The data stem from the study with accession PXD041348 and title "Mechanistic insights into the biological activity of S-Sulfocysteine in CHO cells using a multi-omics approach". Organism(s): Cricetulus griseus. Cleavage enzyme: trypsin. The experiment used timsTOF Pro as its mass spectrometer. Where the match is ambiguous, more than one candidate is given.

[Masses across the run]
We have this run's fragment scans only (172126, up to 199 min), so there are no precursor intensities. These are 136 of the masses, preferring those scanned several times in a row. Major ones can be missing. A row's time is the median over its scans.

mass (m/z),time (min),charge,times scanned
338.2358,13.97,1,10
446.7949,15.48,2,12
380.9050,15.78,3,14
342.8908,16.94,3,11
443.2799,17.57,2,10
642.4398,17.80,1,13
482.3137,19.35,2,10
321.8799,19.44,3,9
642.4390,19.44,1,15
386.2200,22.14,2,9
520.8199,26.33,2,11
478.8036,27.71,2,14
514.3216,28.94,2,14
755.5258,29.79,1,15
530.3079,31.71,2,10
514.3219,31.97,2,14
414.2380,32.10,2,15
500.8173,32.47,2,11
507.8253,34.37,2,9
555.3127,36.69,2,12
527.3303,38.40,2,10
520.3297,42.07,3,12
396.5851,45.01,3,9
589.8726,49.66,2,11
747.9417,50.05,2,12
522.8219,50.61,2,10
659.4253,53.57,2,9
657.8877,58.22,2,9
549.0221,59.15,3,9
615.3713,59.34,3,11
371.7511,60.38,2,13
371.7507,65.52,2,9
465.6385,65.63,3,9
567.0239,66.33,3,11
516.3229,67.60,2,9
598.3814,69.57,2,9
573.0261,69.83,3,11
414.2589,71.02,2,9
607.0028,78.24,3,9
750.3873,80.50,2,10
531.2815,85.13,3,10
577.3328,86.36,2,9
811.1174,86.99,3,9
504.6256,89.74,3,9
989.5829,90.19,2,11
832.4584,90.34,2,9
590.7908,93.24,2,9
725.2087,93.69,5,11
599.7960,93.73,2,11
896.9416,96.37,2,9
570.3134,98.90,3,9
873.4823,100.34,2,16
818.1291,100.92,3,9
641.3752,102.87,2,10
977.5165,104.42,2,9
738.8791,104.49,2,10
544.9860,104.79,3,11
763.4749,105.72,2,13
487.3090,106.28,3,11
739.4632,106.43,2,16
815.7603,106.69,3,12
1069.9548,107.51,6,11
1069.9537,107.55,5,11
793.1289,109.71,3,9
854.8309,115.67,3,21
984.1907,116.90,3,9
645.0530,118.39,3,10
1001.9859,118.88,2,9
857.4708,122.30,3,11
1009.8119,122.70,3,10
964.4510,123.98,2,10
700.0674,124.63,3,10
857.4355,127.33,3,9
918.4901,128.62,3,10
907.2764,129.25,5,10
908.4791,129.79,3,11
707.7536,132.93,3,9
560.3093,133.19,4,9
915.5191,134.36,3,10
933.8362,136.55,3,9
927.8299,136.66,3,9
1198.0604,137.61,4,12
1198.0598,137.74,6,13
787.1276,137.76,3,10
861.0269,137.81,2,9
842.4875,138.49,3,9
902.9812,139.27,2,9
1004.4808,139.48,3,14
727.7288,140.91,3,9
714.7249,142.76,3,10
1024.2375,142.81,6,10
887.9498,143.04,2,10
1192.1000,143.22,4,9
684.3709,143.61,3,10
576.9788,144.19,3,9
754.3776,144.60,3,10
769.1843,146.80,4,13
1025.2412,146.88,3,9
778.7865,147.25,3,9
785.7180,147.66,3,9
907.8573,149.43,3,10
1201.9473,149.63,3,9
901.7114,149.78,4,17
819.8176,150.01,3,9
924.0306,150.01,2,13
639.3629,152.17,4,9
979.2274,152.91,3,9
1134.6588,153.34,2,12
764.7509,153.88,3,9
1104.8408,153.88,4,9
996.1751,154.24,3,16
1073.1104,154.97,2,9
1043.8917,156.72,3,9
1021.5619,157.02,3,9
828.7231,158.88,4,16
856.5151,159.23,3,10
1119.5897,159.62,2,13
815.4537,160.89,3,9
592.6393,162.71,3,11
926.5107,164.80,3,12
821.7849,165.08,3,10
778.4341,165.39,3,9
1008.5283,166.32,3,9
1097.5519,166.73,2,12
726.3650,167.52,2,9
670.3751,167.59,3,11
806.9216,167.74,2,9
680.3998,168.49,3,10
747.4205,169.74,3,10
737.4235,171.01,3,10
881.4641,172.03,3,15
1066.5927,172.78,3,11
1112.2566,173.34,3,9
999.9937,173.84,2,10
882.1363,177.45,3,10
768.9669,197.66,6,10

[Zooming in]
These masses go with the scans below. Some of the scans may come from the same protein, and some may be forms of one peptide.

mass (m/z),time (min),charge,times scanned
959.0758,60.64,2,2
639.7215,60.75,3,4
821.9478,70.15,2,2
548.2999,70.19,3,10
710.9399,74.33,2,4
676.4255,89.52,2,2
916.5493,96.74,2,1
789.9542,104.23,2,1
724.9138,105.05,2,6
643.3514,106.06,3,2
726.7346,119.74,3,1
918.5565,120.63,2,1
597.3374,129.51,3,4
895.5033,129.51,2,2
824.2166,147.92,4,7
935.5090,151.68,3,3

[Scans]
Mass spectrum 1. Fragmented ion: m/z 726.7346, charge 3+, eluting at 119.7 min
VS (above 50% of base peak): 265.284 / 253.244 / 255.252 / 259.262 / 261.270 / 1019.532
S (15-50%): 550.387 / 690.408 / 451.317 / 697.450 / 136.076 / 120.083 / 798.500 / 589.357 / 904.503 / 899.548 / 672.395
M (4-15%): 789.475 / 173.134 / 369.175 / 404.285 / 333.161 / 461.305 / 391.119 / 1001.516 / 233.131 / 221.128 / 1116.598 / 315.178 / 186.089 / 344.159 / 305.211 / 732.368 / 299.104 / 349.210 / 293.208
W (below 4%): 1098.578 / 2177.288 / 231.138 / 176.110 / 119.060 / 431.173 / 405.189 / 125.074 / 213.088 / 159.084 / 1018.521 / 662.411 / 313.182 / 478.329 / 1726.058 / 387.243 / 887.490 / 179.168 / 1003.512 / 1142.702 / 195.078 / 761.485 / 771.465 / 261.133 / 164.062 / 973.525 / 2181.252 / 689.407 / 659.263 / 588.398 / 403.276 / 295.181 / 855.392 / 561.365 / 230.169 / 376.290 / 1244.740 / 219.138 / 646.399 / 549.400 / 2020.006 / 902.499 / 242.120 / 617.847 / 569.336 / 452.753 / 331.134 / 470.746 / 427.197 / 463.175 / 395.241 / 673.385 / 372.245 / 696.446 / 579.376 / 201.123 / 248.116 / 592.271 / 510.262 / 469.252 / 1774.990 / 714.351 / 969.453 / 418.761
Ion assignments: 451.317 = y1, 550.387 = y2, 697.450 = y3, 798.500 = y4, 899.548 = y5, 404.285 = b1, 461.305 = b2, 589.357 = b3, 690.408 = b4, 789.475 = b5, 904.503 = b6, 1019.532 = b7, 1116.598 = b8, 672.395 = b4-H2O, 673.385 = b4-NH3, 771.465 = b5-H2O, 887.490 = b6-NH3, 1001.516 = b7-H2O, 1098.578 = b8-H2O, 376.290 = a1, 561.365 = a3, 662.411 = a4, 761.485 = a5, 431.173 = internal TVDD, 120.083 = Imm-F, 136.076 = Imm-Y, 305.211 = tag ion
Best match: [TMTpro]-VGQTVDDPYTTFVK[TMTpro] - secure, 99%
Protein: Cofilin 1, non-muscle (Cfl1, G3IDM2)

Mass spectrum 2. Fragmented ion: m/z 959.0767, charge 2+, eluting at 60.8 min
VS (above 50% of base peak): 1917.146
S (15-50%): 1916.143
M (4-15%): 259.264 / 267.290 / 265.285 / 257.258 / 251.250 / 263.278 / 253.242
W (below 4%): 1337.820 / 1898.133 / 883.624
Ion assignments: 883.624 = y2, 1337.820 = y6, 1917.146 = prec
Best match: [TMTpro]-SSTPEEVK[TMTpro]K[TMTpro] - probable, 90%
Protein: Cofilin 1, non-muscle (Cfl1, G3IDM2)

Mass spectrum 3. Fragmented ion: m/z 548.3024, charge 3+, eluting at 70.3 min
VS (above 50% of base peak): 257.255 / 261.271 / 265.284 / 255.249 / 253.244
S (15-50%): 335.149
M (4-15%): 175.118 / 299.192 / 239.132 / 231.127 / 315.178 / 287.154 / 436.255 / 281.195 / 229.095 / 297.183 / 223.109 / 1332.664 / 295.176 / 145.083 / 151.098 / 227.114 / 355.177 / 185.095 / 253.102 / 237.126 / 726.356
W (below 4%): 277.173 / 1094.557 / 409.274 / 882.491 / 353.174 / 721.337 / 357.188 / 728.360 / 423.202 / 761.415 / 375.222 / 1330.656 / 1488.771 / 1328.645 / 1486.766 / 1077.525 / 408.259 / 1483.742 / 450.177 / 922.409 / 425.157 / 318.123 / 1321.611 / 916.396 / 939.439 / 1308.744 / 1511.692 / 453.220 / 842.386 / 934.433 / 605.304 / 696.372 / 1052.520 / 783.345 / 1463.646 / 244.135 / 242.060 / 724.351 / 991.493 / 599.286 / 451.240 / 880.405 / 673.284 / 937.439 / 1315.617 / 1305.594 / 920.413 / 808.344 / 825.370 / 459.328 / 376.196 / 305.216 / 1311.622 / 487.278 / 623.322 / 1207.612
Ion assignments: 175.118 = y1, 335.149 = y2, 450.177 = y3, 1094.557 = y6, 436.255 = b1, 761.415 = b4, 1308.744 = b6, 318.123 = y2-NH3, 1077.525 = y6-NH3, 408.259 = a1, 305.216 = tag ion
Best match: [TMTpro]-MLPDK[TMTpro]DC[Carbamidomethyl]R - probable, 90%
Protein: Cofilin 1, non-muscle (Cfl1, G3IDM2)

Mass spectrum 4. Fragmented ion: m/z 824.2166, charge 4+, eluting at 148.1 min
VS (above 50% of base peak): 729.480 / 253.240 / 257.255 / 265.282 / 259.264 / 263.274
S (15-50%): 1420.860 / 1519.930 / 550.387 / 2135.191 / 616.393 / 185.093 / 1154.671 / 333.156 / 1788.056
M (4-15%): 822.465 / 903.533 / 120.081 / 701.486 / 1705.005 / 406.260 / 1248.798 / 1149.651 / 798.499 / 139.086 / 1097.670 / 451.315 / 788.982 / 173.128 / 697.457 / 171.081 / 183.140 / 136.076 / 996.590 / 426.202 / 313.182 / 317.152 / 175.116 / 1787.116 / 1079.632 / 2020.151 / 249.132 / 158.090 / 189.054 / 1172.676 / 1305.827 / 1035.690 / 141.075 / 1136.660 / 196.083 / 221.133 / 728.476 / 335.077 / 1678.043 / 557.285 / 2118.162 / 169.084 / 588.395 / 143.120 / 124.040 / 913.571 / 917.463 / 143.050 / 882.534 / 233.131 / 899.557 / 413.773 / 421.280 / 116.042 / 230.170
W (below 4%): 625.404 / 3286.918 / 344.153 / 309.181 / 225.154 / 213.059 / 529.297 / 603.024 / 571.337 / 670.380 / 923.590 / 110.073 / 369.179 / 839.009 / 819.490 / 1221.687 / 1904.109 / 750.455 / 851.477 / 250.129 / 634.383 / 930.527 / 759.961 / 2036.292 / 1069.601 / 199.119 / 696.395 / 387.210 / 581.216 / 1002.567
Against scan 1, the neutral mass is about 1115.66 Da heavier. Shared peaks include that scan's y1, y2, y3, y4 and y5. Shifted by that mass: scan 1's b1 to 1519.930 (b9 here), b3 to 1705.005 (b11 here), b6 to 2020.151 (b14 here), b7 to 2135.191 (b15 here).
Ion assignments: 451.315 = y1, 550.387 = y2, 697.457 = y3, 798.499 = y4, 899.557 = y5, 923.590 = b3, 1248.798 = b6, 1305.827 = b7, 1420.860 = b8, 1519.930 = b9, 788.982 = b10(2+), 1705.005 = b11, 903.533 = b12(2+), 2020.151 = b14, 2135.191 = b15, 882.534 = y5-NH3, 571.337 = y7-H2O(2+), 616.393 = b6-NH3(2+), 1788.056 = b12-H2O, 2118.162 = b15-NH3, 120.081 = Imm-F, 136.076 = Imm-Y
Best match: [TMTpro]-GK[TMTpro]EILVGDVGQTVDDPYTTFVK[TMTpro] - secure, 99%
Protein: Cofilin 1, non-muscle (Cfl1, G3IDM2)

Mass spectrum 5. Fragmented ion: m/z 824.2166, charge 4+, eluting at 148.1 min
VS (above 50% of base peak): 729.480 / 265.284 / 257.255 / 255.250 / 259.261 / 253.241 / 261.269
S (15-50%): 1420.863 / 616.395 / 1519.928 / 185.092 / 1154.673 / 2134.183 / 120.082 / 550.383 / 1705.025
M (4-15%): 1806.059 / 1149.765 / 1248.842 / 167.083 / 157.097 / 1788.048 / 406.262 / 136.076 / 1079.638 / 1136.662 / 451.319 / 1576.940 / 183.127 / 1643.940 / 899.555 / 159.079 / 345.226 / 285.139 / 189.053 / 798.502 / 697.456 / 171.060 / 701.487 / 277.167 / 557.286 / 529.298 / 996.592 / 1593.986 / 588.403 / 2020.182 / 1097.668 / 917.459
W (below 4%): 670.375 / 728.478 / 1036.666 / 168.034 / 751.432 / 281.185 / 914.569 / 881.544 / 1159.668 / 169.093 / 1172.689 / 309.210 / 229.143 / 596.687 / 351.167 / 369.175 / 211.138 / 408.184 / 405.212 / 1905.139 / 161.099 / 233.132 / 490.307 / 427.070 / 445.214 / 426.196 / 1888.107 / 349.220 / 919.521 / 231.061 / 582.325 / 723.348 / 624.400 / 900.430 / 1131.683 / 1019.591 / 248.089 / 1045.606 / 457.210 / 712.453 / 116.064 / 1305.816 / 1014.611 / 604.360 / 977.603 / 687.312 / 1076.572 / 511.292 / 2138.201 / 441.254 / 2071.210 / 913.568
The same precursor as scan 4 and at about the same time. The peaks in common include scan 4's b9, b11, b14, y1, y2, y3, y4 and y5.
Ion assignments: 451.319 = y1, 550.383 = y2, 697.456 = y3, 798.502 = y4, 899.555 = y5, 1159.668 = y7, 1036.666 = b4, 1149.765 = b5, 1248.842 = b6, 1305.816 = b7, 1420.863 = b8, 1519.928 = b9, 1576.940 = b10, 1705.025 = b11, 1806.059 = b12, 1905.139 = b13, 2020.182 = b14, 881.544 = y5-H2O, 1045.606 = y6-NH3, 616.395 = b6-NH3(2+), 1788.048 = b12-H2O, 1888.107 = b13-NH3, 120.082 = Imm-F, 136.076 = Imm-Y
Best match: [TMTpro]-GK[TMTpro]EILVGDVGQTVDDPYTTFVK[TMTpro] - secure, 99%
Protein: Cofilin 1, non-muscle (Cfl1, G3IDM2)

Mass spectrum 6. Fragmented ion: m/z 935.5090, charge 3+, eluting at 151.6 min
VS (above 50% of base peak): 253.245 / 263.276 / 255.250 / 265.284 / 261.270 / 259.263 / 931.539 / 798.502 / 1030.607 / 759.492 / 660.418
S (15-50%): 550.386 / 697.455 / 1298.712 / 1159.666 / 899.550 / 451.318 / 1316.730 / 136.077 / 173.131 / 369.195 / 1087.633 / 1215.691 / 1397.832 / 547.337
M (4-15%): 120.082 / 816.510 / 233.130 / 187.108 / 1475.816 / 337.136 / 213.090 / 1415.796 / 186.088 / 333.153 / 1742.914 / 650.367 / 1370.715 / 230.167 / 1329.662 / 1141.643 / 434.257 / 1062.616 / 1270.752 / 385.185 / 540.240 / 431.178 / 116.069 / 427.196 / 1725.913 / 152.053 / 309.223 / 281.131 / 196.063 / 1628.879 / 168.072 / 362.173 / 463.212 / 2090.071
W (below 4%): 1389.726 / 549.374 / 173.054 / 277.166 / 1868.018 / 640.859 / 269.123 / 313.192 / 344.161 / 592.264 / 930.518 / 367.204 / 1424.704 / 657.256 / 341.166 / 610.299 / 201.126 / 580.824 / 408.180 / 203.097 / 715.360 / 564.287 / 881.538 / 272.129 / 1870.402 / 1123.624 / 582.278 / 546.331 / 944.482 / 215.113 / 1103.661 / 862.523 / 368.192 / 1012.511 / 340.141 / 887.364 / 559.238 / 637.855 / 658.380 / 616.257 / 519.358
Against scan 4, the neutral mass is about 489.33 Da lighter. Shared peaks include scan 4's y1, y2, y3, y4 and y5. Moved by the same mass: scan 4's b3 to 434.257 (b1 here), b7 to 816.510 (b5 here), b8 to 931.539 (b6 here), b9 to 1030.607 (b7 here), b11 to 1215.691 (b9 here).
Ion assignments: 451.318 = y1, 550.386 = y2, 697.455 = y3, 798.502 = y4, 899.550 = y5, 1062.616 = y6, 1159.666 = y7, 637.855 = y8(2+), 1389.726 = y9, 434.257 = b1, 547.337 = b2, 660.418 = b3, 759.492 = b4, 816.510 = b5, 931.539 = b6, 1030.607 = b7, 1087.633 = b8, 1215.691 = b9, 1316.730 = b10, 1415.796 = b11, 1742.914 = b14, 881.538 = y5-H2O, 1141.643 = y7-H2O, 1298.712 = b10-H2O, 1725.913 = b14-NH3, 2090.071 = b17-H2O, 173.054 = internal GD, 186.088 = internal GQ, 344.161 = internal PYT-H2O, 362.173 = internal PYT, 431.178 = internal TVDD, 120.082 = Imm-F, 136.077 = Imm-Y
Best match: [TMTpro]-EILVGDVGQTVDDPYTTFVK[TMTpro] - secure, 99%
Protein: Cofilin 1, non-muscle (Cfl1, G3IDM2)

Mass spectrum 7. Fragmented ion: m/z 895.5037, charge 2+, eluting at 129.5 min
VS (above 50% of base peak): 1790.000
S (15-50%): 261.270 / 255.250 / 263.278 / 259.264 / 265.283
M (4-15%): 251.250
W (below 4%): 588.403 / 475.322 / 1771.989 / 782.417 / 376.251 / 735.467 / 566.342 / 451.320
Ion assignments: 451.320 = y1, 566.342 = y2, 782.417 = y4, 376.251 = b1, 475.322 = b2, 588.403 = b3, 735.467 = b4, 1790.000 = prec
Best match: [TMTpro]-AVLFC[Carbamidomethyl]LSEDK[TMTpro] - probable, 90%
Protein: Cofilin 1, non-muscle (Cfl1, G3IDM2)

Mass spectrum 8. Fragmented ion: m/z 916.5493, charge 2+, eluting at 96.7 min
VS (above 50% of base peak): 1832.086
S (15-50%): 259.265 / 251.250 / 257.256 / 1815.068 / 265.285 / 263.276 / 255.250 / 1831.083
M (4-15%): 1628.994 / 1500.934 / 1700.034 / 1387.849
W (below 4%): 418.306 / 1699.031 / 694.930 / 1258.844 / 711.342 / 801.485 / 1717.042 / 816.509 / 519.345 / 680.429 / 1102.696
Ion assignments: 711.342 = y6, 519.345 = b2, 1387.849 = b7, 1500.934 = b8, 1628.994 = b9, 1700.034 = b10, 1832.086 = prec
Best match: [TMTpro]-LTGIK[TMTpro]HELQAN - probable, 90%
Protein: Cofilin 1, non-muscle (Cfl1, G3IDM2)

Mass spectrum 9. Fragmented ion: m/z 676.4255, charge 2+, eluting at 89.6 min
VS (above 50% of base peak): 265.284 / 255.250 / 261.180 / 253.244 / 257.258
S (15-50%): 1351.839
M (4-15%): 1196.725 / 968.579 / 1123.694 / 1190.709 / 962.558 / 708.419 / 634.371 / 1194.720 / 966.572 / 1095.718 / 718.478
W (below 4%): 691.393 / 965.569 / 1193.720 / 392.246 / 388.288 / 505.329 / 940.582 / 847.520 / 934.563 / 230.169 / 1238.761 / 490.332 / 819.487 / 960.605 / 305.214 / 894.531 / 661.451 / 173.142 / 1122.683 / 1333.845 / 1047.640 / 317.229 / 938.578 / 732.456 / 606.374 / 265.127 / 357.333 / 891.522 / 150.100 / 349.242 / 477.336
Ion assignments: 661.451 = y3, 718.478 = y4, 847.520 = y5, 960.605 = y6, 392.246 = b1, 505.329 = b2, 634.371 = b3, 691.393 = b4, 1123.694 = b5, 477.336 = a2, 606.374 = a3, 1351.839 = prec, 305.214 = tag ion
Best match: [TMTpro]-SLEGK[TMTpro]PL - favoured, 70% / anything else - outside chance, 30%
Protein: Cofilin 1, non-muscle (Cfl1, G3IDM2), if the peptide is right

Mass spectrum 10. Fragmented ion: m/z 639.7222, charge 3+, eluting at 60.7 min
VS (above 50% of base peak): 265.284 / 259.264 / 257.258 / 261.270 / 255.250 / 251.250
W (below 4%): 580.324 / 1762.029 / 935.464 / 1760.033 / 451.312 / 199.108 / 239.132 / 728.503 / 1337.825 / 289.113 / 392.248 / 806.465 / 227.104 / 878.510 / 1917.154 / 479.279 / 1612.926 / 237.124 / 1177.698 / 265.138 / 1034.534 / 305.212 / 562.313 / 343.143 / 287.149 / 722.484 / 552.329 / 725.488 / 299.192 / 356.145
Ion assignments: 451.312 = y1, 1337.825 = y6, 392.248 = b1, 479.279 = b2, 580.324 = b3, 935.464 = b6, 1034.534 = b7, 562.313 = b3-H2O, 552.329 = a3, 1917.154 = prec, 305.212 = tag ion
Best match: [TMTpro]-SSTPEEVK[TMTpro]K[TMTpro] - probable, 90%
Protein: Cofilin 1, non-muscle (Cfl1, G3IDM2)

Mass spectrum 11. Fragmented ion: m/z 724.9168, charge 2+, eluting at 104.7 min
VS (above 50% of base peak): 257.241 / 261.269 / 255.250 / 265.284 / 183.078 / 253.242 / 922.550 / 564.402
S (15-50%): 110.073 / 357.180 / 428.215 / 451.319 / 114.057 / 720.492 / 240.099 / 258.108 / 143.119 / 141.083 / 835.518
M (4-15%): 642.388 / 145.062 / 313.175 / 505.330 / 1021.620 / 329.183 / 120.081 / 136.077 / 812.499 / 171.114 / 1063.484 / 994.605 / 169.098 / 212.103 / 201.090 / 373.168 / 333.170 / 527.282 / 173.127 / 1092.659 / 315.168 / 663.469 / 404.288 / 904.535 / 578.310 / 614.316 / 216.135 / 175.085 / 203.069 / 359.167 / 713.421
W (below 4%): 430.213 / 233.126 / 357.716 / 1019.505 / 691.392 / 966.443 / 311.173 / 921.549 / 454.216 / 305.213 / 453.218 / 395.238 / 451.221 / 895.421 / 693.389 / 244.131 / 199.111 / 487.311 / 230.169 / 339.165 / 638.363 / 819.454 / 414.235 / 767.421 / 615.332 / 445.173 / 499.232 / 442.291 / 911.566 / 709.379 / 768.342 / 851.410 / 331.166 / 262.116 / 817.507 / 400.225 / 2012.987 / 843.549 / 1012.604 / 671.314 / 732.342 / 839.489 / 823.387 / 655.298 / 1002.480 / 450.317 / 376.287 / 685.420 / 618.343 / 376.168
Ion assignments: 451.319 = y1, 564.402 = y2, 663.469 = y3, 720.492 = y4, 835.518 = y5, 922.550 = y6, 1021.620 = y7, 1092.659 = y8, 114.057 = b1, 201.090 = b2, 258.108 = b3, 357.180 = b4, 428.215 = b5, 527.282 = b6, 614.316 = b7, 817.507 = y5-H2O, 904.535 = y6-H2O, 183.078 = b2-H2O, 240.099 = b3-H2O, 339.165 = b4-H2O, 768.342 = b9-H2O, 329.183 = a4, 244.131 = internal SGV, 315.168 = internal SGVA, 305.213 = tag ion
Best match: [Acetyl]-ASGVAVSDGVIK[TMTpro] - secure, 99%
Protein: Cofilin 1, non-muscle (Cfl1, G3IDM2)

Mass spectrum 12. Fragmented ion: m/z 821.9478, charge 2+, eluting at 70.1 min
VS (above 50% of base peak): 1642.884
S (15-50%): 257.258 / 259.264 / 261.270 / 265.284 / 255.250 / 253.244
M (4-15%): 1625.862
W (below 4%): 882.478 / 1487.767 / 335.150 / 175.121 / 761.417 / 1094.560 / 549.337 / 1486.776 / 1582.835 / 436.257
The same neutral mass as scan 3, at another charge and at about the same time. Shared peaks include scan 3's b1, b4, y1, y2 and y6.
Ion assignments: 175.121 = y1, 335.150 = y2, 882.478 = y4, 1094.560 = y6, 436.257 = b1, 549.337 = b2, 761.417 = b4, 1642.884 = prec
Best match: [TMTpro]-MLPDK[TMTpro]DC[Carbamidomethyl]R - probable, 90%
Protein: Cofilin 1, non-muscle (Cfl1, G3IDM2)

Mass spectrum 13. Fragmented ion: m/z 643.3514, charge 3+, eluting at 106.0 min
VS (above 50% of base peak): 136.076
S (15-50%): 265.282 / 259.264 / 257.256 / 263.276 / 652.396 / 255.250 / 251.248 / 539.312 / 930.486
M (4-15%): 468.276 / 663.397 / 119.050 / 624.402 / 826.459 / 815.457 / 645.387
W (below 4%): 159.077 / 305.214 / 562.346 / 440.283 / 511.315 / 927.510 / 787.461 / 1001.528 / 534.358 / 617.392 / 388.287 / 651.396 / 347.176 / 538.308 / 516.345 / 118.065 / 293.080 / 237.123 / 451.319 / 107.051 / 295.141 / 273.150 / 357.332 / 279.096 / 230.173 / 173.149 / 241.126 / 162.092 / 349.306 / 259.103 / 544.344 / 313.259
Ion assignments: 451.319 = y1, 534.358 = y2, 663.397 = y3, 826.459 = y4, 927.510 = y5, 468.276 = b1, 539.312 = b2, 652.396 = b3, 815.457 = b4, 930.486 = b5, 1001.528 = b6, 516.345 = y2-H2O, 645.387 = y3-H2O, 440.283 = a1, 511.315 = a2, 624.402 = a3, 787.461 = a4, 279.096 = internal YD, 136.076 = Imm-Y, 305.214 = tag ion
Best match: [TMTpro]-YALYDATYET[Dehydrated]K[TMTpro] - probable, 85% / anything else - outside chance, 15%
Protein: Cofilin 1, non-muscle (Cfl1, G3IDM2)

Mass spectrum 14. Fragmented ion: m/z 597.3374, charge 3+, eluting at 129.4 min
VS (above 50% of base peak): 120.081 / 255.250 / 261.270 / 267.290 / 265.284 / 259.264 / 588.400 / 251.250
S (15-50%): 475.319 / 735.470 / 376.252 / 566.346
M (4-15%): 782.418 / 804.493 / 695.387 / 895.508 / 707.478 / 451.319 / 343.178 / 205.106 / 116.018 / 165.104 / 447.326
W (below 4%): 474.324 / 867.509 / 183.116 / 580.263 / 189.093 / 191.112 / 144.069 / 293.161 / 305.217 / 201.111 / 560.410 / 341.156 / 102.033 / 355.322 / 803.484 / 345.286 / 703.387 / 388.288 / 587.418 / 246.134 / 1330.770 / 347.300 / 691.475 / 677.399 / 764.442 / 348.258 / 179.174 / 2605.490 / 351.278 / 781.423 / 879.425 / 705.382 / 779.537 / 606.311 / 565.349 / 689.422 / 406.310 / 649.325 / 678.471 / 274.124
The same neutral mass as scan 7, at another charge and at about the same time. Shared peaks include that scan's b1, b2, b3, b4, y1, y2 and y4.
Ion assignments: 451.319 = y1, 566.346 = y2, 695.387 = y3, 782.418 = y4, 376.252 = b1, 475.319 = b2, 588.400 = b3, 735.470 = b4, 895.508 = b5, 348.258 = a1, 447.326 = a2, 560.410 = a3, 707.478 = a4, 867.509 = a5, 120.081 = Imm-F
Best match: [TMTpro]-AVLFC[Carbamidomethyl]LSEDK[TMTpro] - secure, 99%
Protein: Cofilin 1, non-muscle (Cfl1, G3IDM2)

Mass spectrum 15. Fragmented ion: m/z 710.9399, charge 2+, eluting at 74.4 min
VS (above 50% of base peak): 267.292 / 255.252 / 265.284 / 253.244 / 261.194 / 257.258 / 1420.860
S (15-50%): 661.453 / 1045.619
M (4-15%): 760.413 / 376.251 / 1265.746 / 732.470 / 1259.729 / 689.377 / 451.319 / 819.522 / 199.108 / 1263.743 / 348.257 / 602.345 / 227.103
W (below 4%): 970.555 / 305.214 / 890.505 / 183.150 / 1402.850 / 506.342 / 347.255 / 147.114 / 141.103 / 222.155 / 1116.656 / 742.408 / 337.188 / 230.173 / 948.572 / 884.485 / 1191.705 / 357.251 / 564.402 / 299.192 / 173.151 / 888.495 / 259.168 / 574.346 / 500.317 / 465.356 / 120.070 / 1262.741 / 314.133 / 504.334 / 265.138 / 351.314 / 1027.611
Ion assignments: 451.319 = y1, 564.402 = y2, 661.453 = y3, 819.522 = y5, 948.572 = y6, 1045.619 = y7, 376.251 = b1, 602.345 = b3, 689.377 = b4, 760.413 = b5, 970.555 = b7, 1027.611 = y7-H2O, 742.408 = b5-H2O, 348.257 = a1, 574.346 = a3, 1420.860 = prec, 305.214 = tag ion
Best match: [TMTpro]-APESAPLK[TMTpro] - probable, 90%
Protein: Cofilin 1, non-muscle (Cfl1, G3IDM2)

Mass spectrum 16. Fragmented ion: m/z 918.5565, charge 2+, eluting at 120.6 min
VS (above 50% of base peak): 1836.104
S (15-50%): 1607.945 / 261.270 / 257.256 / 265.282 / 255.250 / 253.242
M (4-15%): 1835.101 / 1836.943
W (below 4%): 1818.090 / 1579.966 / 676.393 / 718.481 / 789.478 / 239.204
Ion assignments: 718.481 = y4, 676.393 = b5, 789.478 = b6, 1607.945 = b11, 1579.966 = a11, 1836.104 = prec
Best match: [TMTpro]-GGSAVISLEGK[TMTpro]PL - probable, 90%
Protein: Cofilin 1, non-muscle (Cfl1, G3IDM2)

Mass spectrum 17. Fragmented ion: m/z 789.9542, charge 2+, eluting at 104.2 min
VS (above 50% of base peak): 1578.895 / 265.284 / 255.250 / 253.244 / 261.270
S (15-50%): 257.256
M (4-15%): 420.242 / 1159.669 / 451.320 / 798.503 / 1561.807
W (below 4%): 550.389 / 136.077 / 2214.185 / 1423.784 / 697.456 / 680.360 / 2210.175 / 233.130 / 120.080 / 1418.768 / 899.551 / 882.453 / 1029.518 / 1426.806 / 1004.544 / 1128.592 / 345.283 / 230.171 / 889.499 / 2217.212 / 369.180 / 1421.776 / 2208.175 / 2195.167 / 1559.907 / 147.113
Compared with scan 1, the neutral mass is about 599.29 Da lighter. Recurring here: that scan's y1, y2, y3, y4 and y5. Shifted by that mass: that scan's b7 to 420.242 (b1 here).
Ion assignments: 451.320 = y1, 550.389 = y2, 697.456 = y3, 798.503 = y4, 899.551 = y5, 1159.669 = y7, 420.242 = b1, 680.360 = b3, 882.453 = b5, 1029.518 = b6, 1128.592 = b7, 1578.895 = prec, 120.080 = Imm-F, 136.077 = Imm-Y
Best match: [TMTpro]-DPYTTFVK[TMTpro] - probable, 90%
Protein: Cofilin 1, non-muscle (Cfl1, G3IDM2)

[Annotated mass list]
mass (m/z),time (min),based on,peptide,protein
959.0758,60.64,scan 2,[TMTpro]-SSTPEEVK[TMTpro]K[TMTpro],Cfl1
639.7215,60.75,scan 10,[TMTpro]-SSTPEEVK[TMTpro]K[TMTpro],Cfl1
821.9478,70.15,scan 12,[TMTpro]-MLPDK[TMTpro]DC[Carbamidomethyl]R,Cfl1
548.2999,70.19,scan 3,[TMTpro]-MLPDK[TMTpro]DC[Carbamidomethyl]R,Cfl1
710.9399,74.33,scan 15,[TMTpro]-APESAPLK[TMTpro],Cfl1
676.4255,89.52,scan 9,[TMTpro]-SLEGK[TMTpro]PL (uncertain),"Cfl1, if the peptide is right"
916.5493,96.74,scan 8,[TMTpro]-LTGIK[TMTpro]HELQAN,Cfl1
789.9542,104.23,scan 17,[TMTpro]-DPYTTFVK[TMTpro],Cfl1
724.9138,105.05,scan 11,[Acetyl]-ASGVAVSDGVIK[TMTpro],Cfl1
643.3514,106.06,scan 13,[TMTpro]-YALYDATYET[Dehydrated]K[TMTpro],Cfl1
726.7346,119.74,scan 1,[TMTpro]-VGQTVDDPYTTFVK[TMTpro],Cfl1
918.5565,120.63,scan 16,[TMTpro]-GGSAVISLEGK[TMTpro]PL,Cfl1
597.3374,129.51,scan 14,[TMTpro]-AVLFC[Carbamidomethyl]LSEDK[TMTpro],Cfl1
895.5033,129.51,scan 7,[TMTpro]-AVLFC[Carbamidomethyl]LSEDK[TMTpro],Cfl1
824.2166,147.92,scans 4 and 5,[TMTpro]-GK[TMTpro]EILVGDVGQTVDDPYTTFVK[TMTpro],Cfl1
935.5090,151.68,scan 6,[TMTpro]-EILVGDVGQTVDDPYTTFVK[TMTpro],Cfl1

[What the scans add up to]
- Scans 1, 2, 3, 4, 5, 6, 7, 8, 10, 11, 12, 13, 14, 15, 16 and 17: 12 peptides of Cofilin 1, non-muscle (Cfl1, G3IDM2). These scans cover residues 2-13, 23-31, 35-44, 52-92, 105-112, 128-138 and 154-166 of its 166 residues. Scan 9 may belong here too.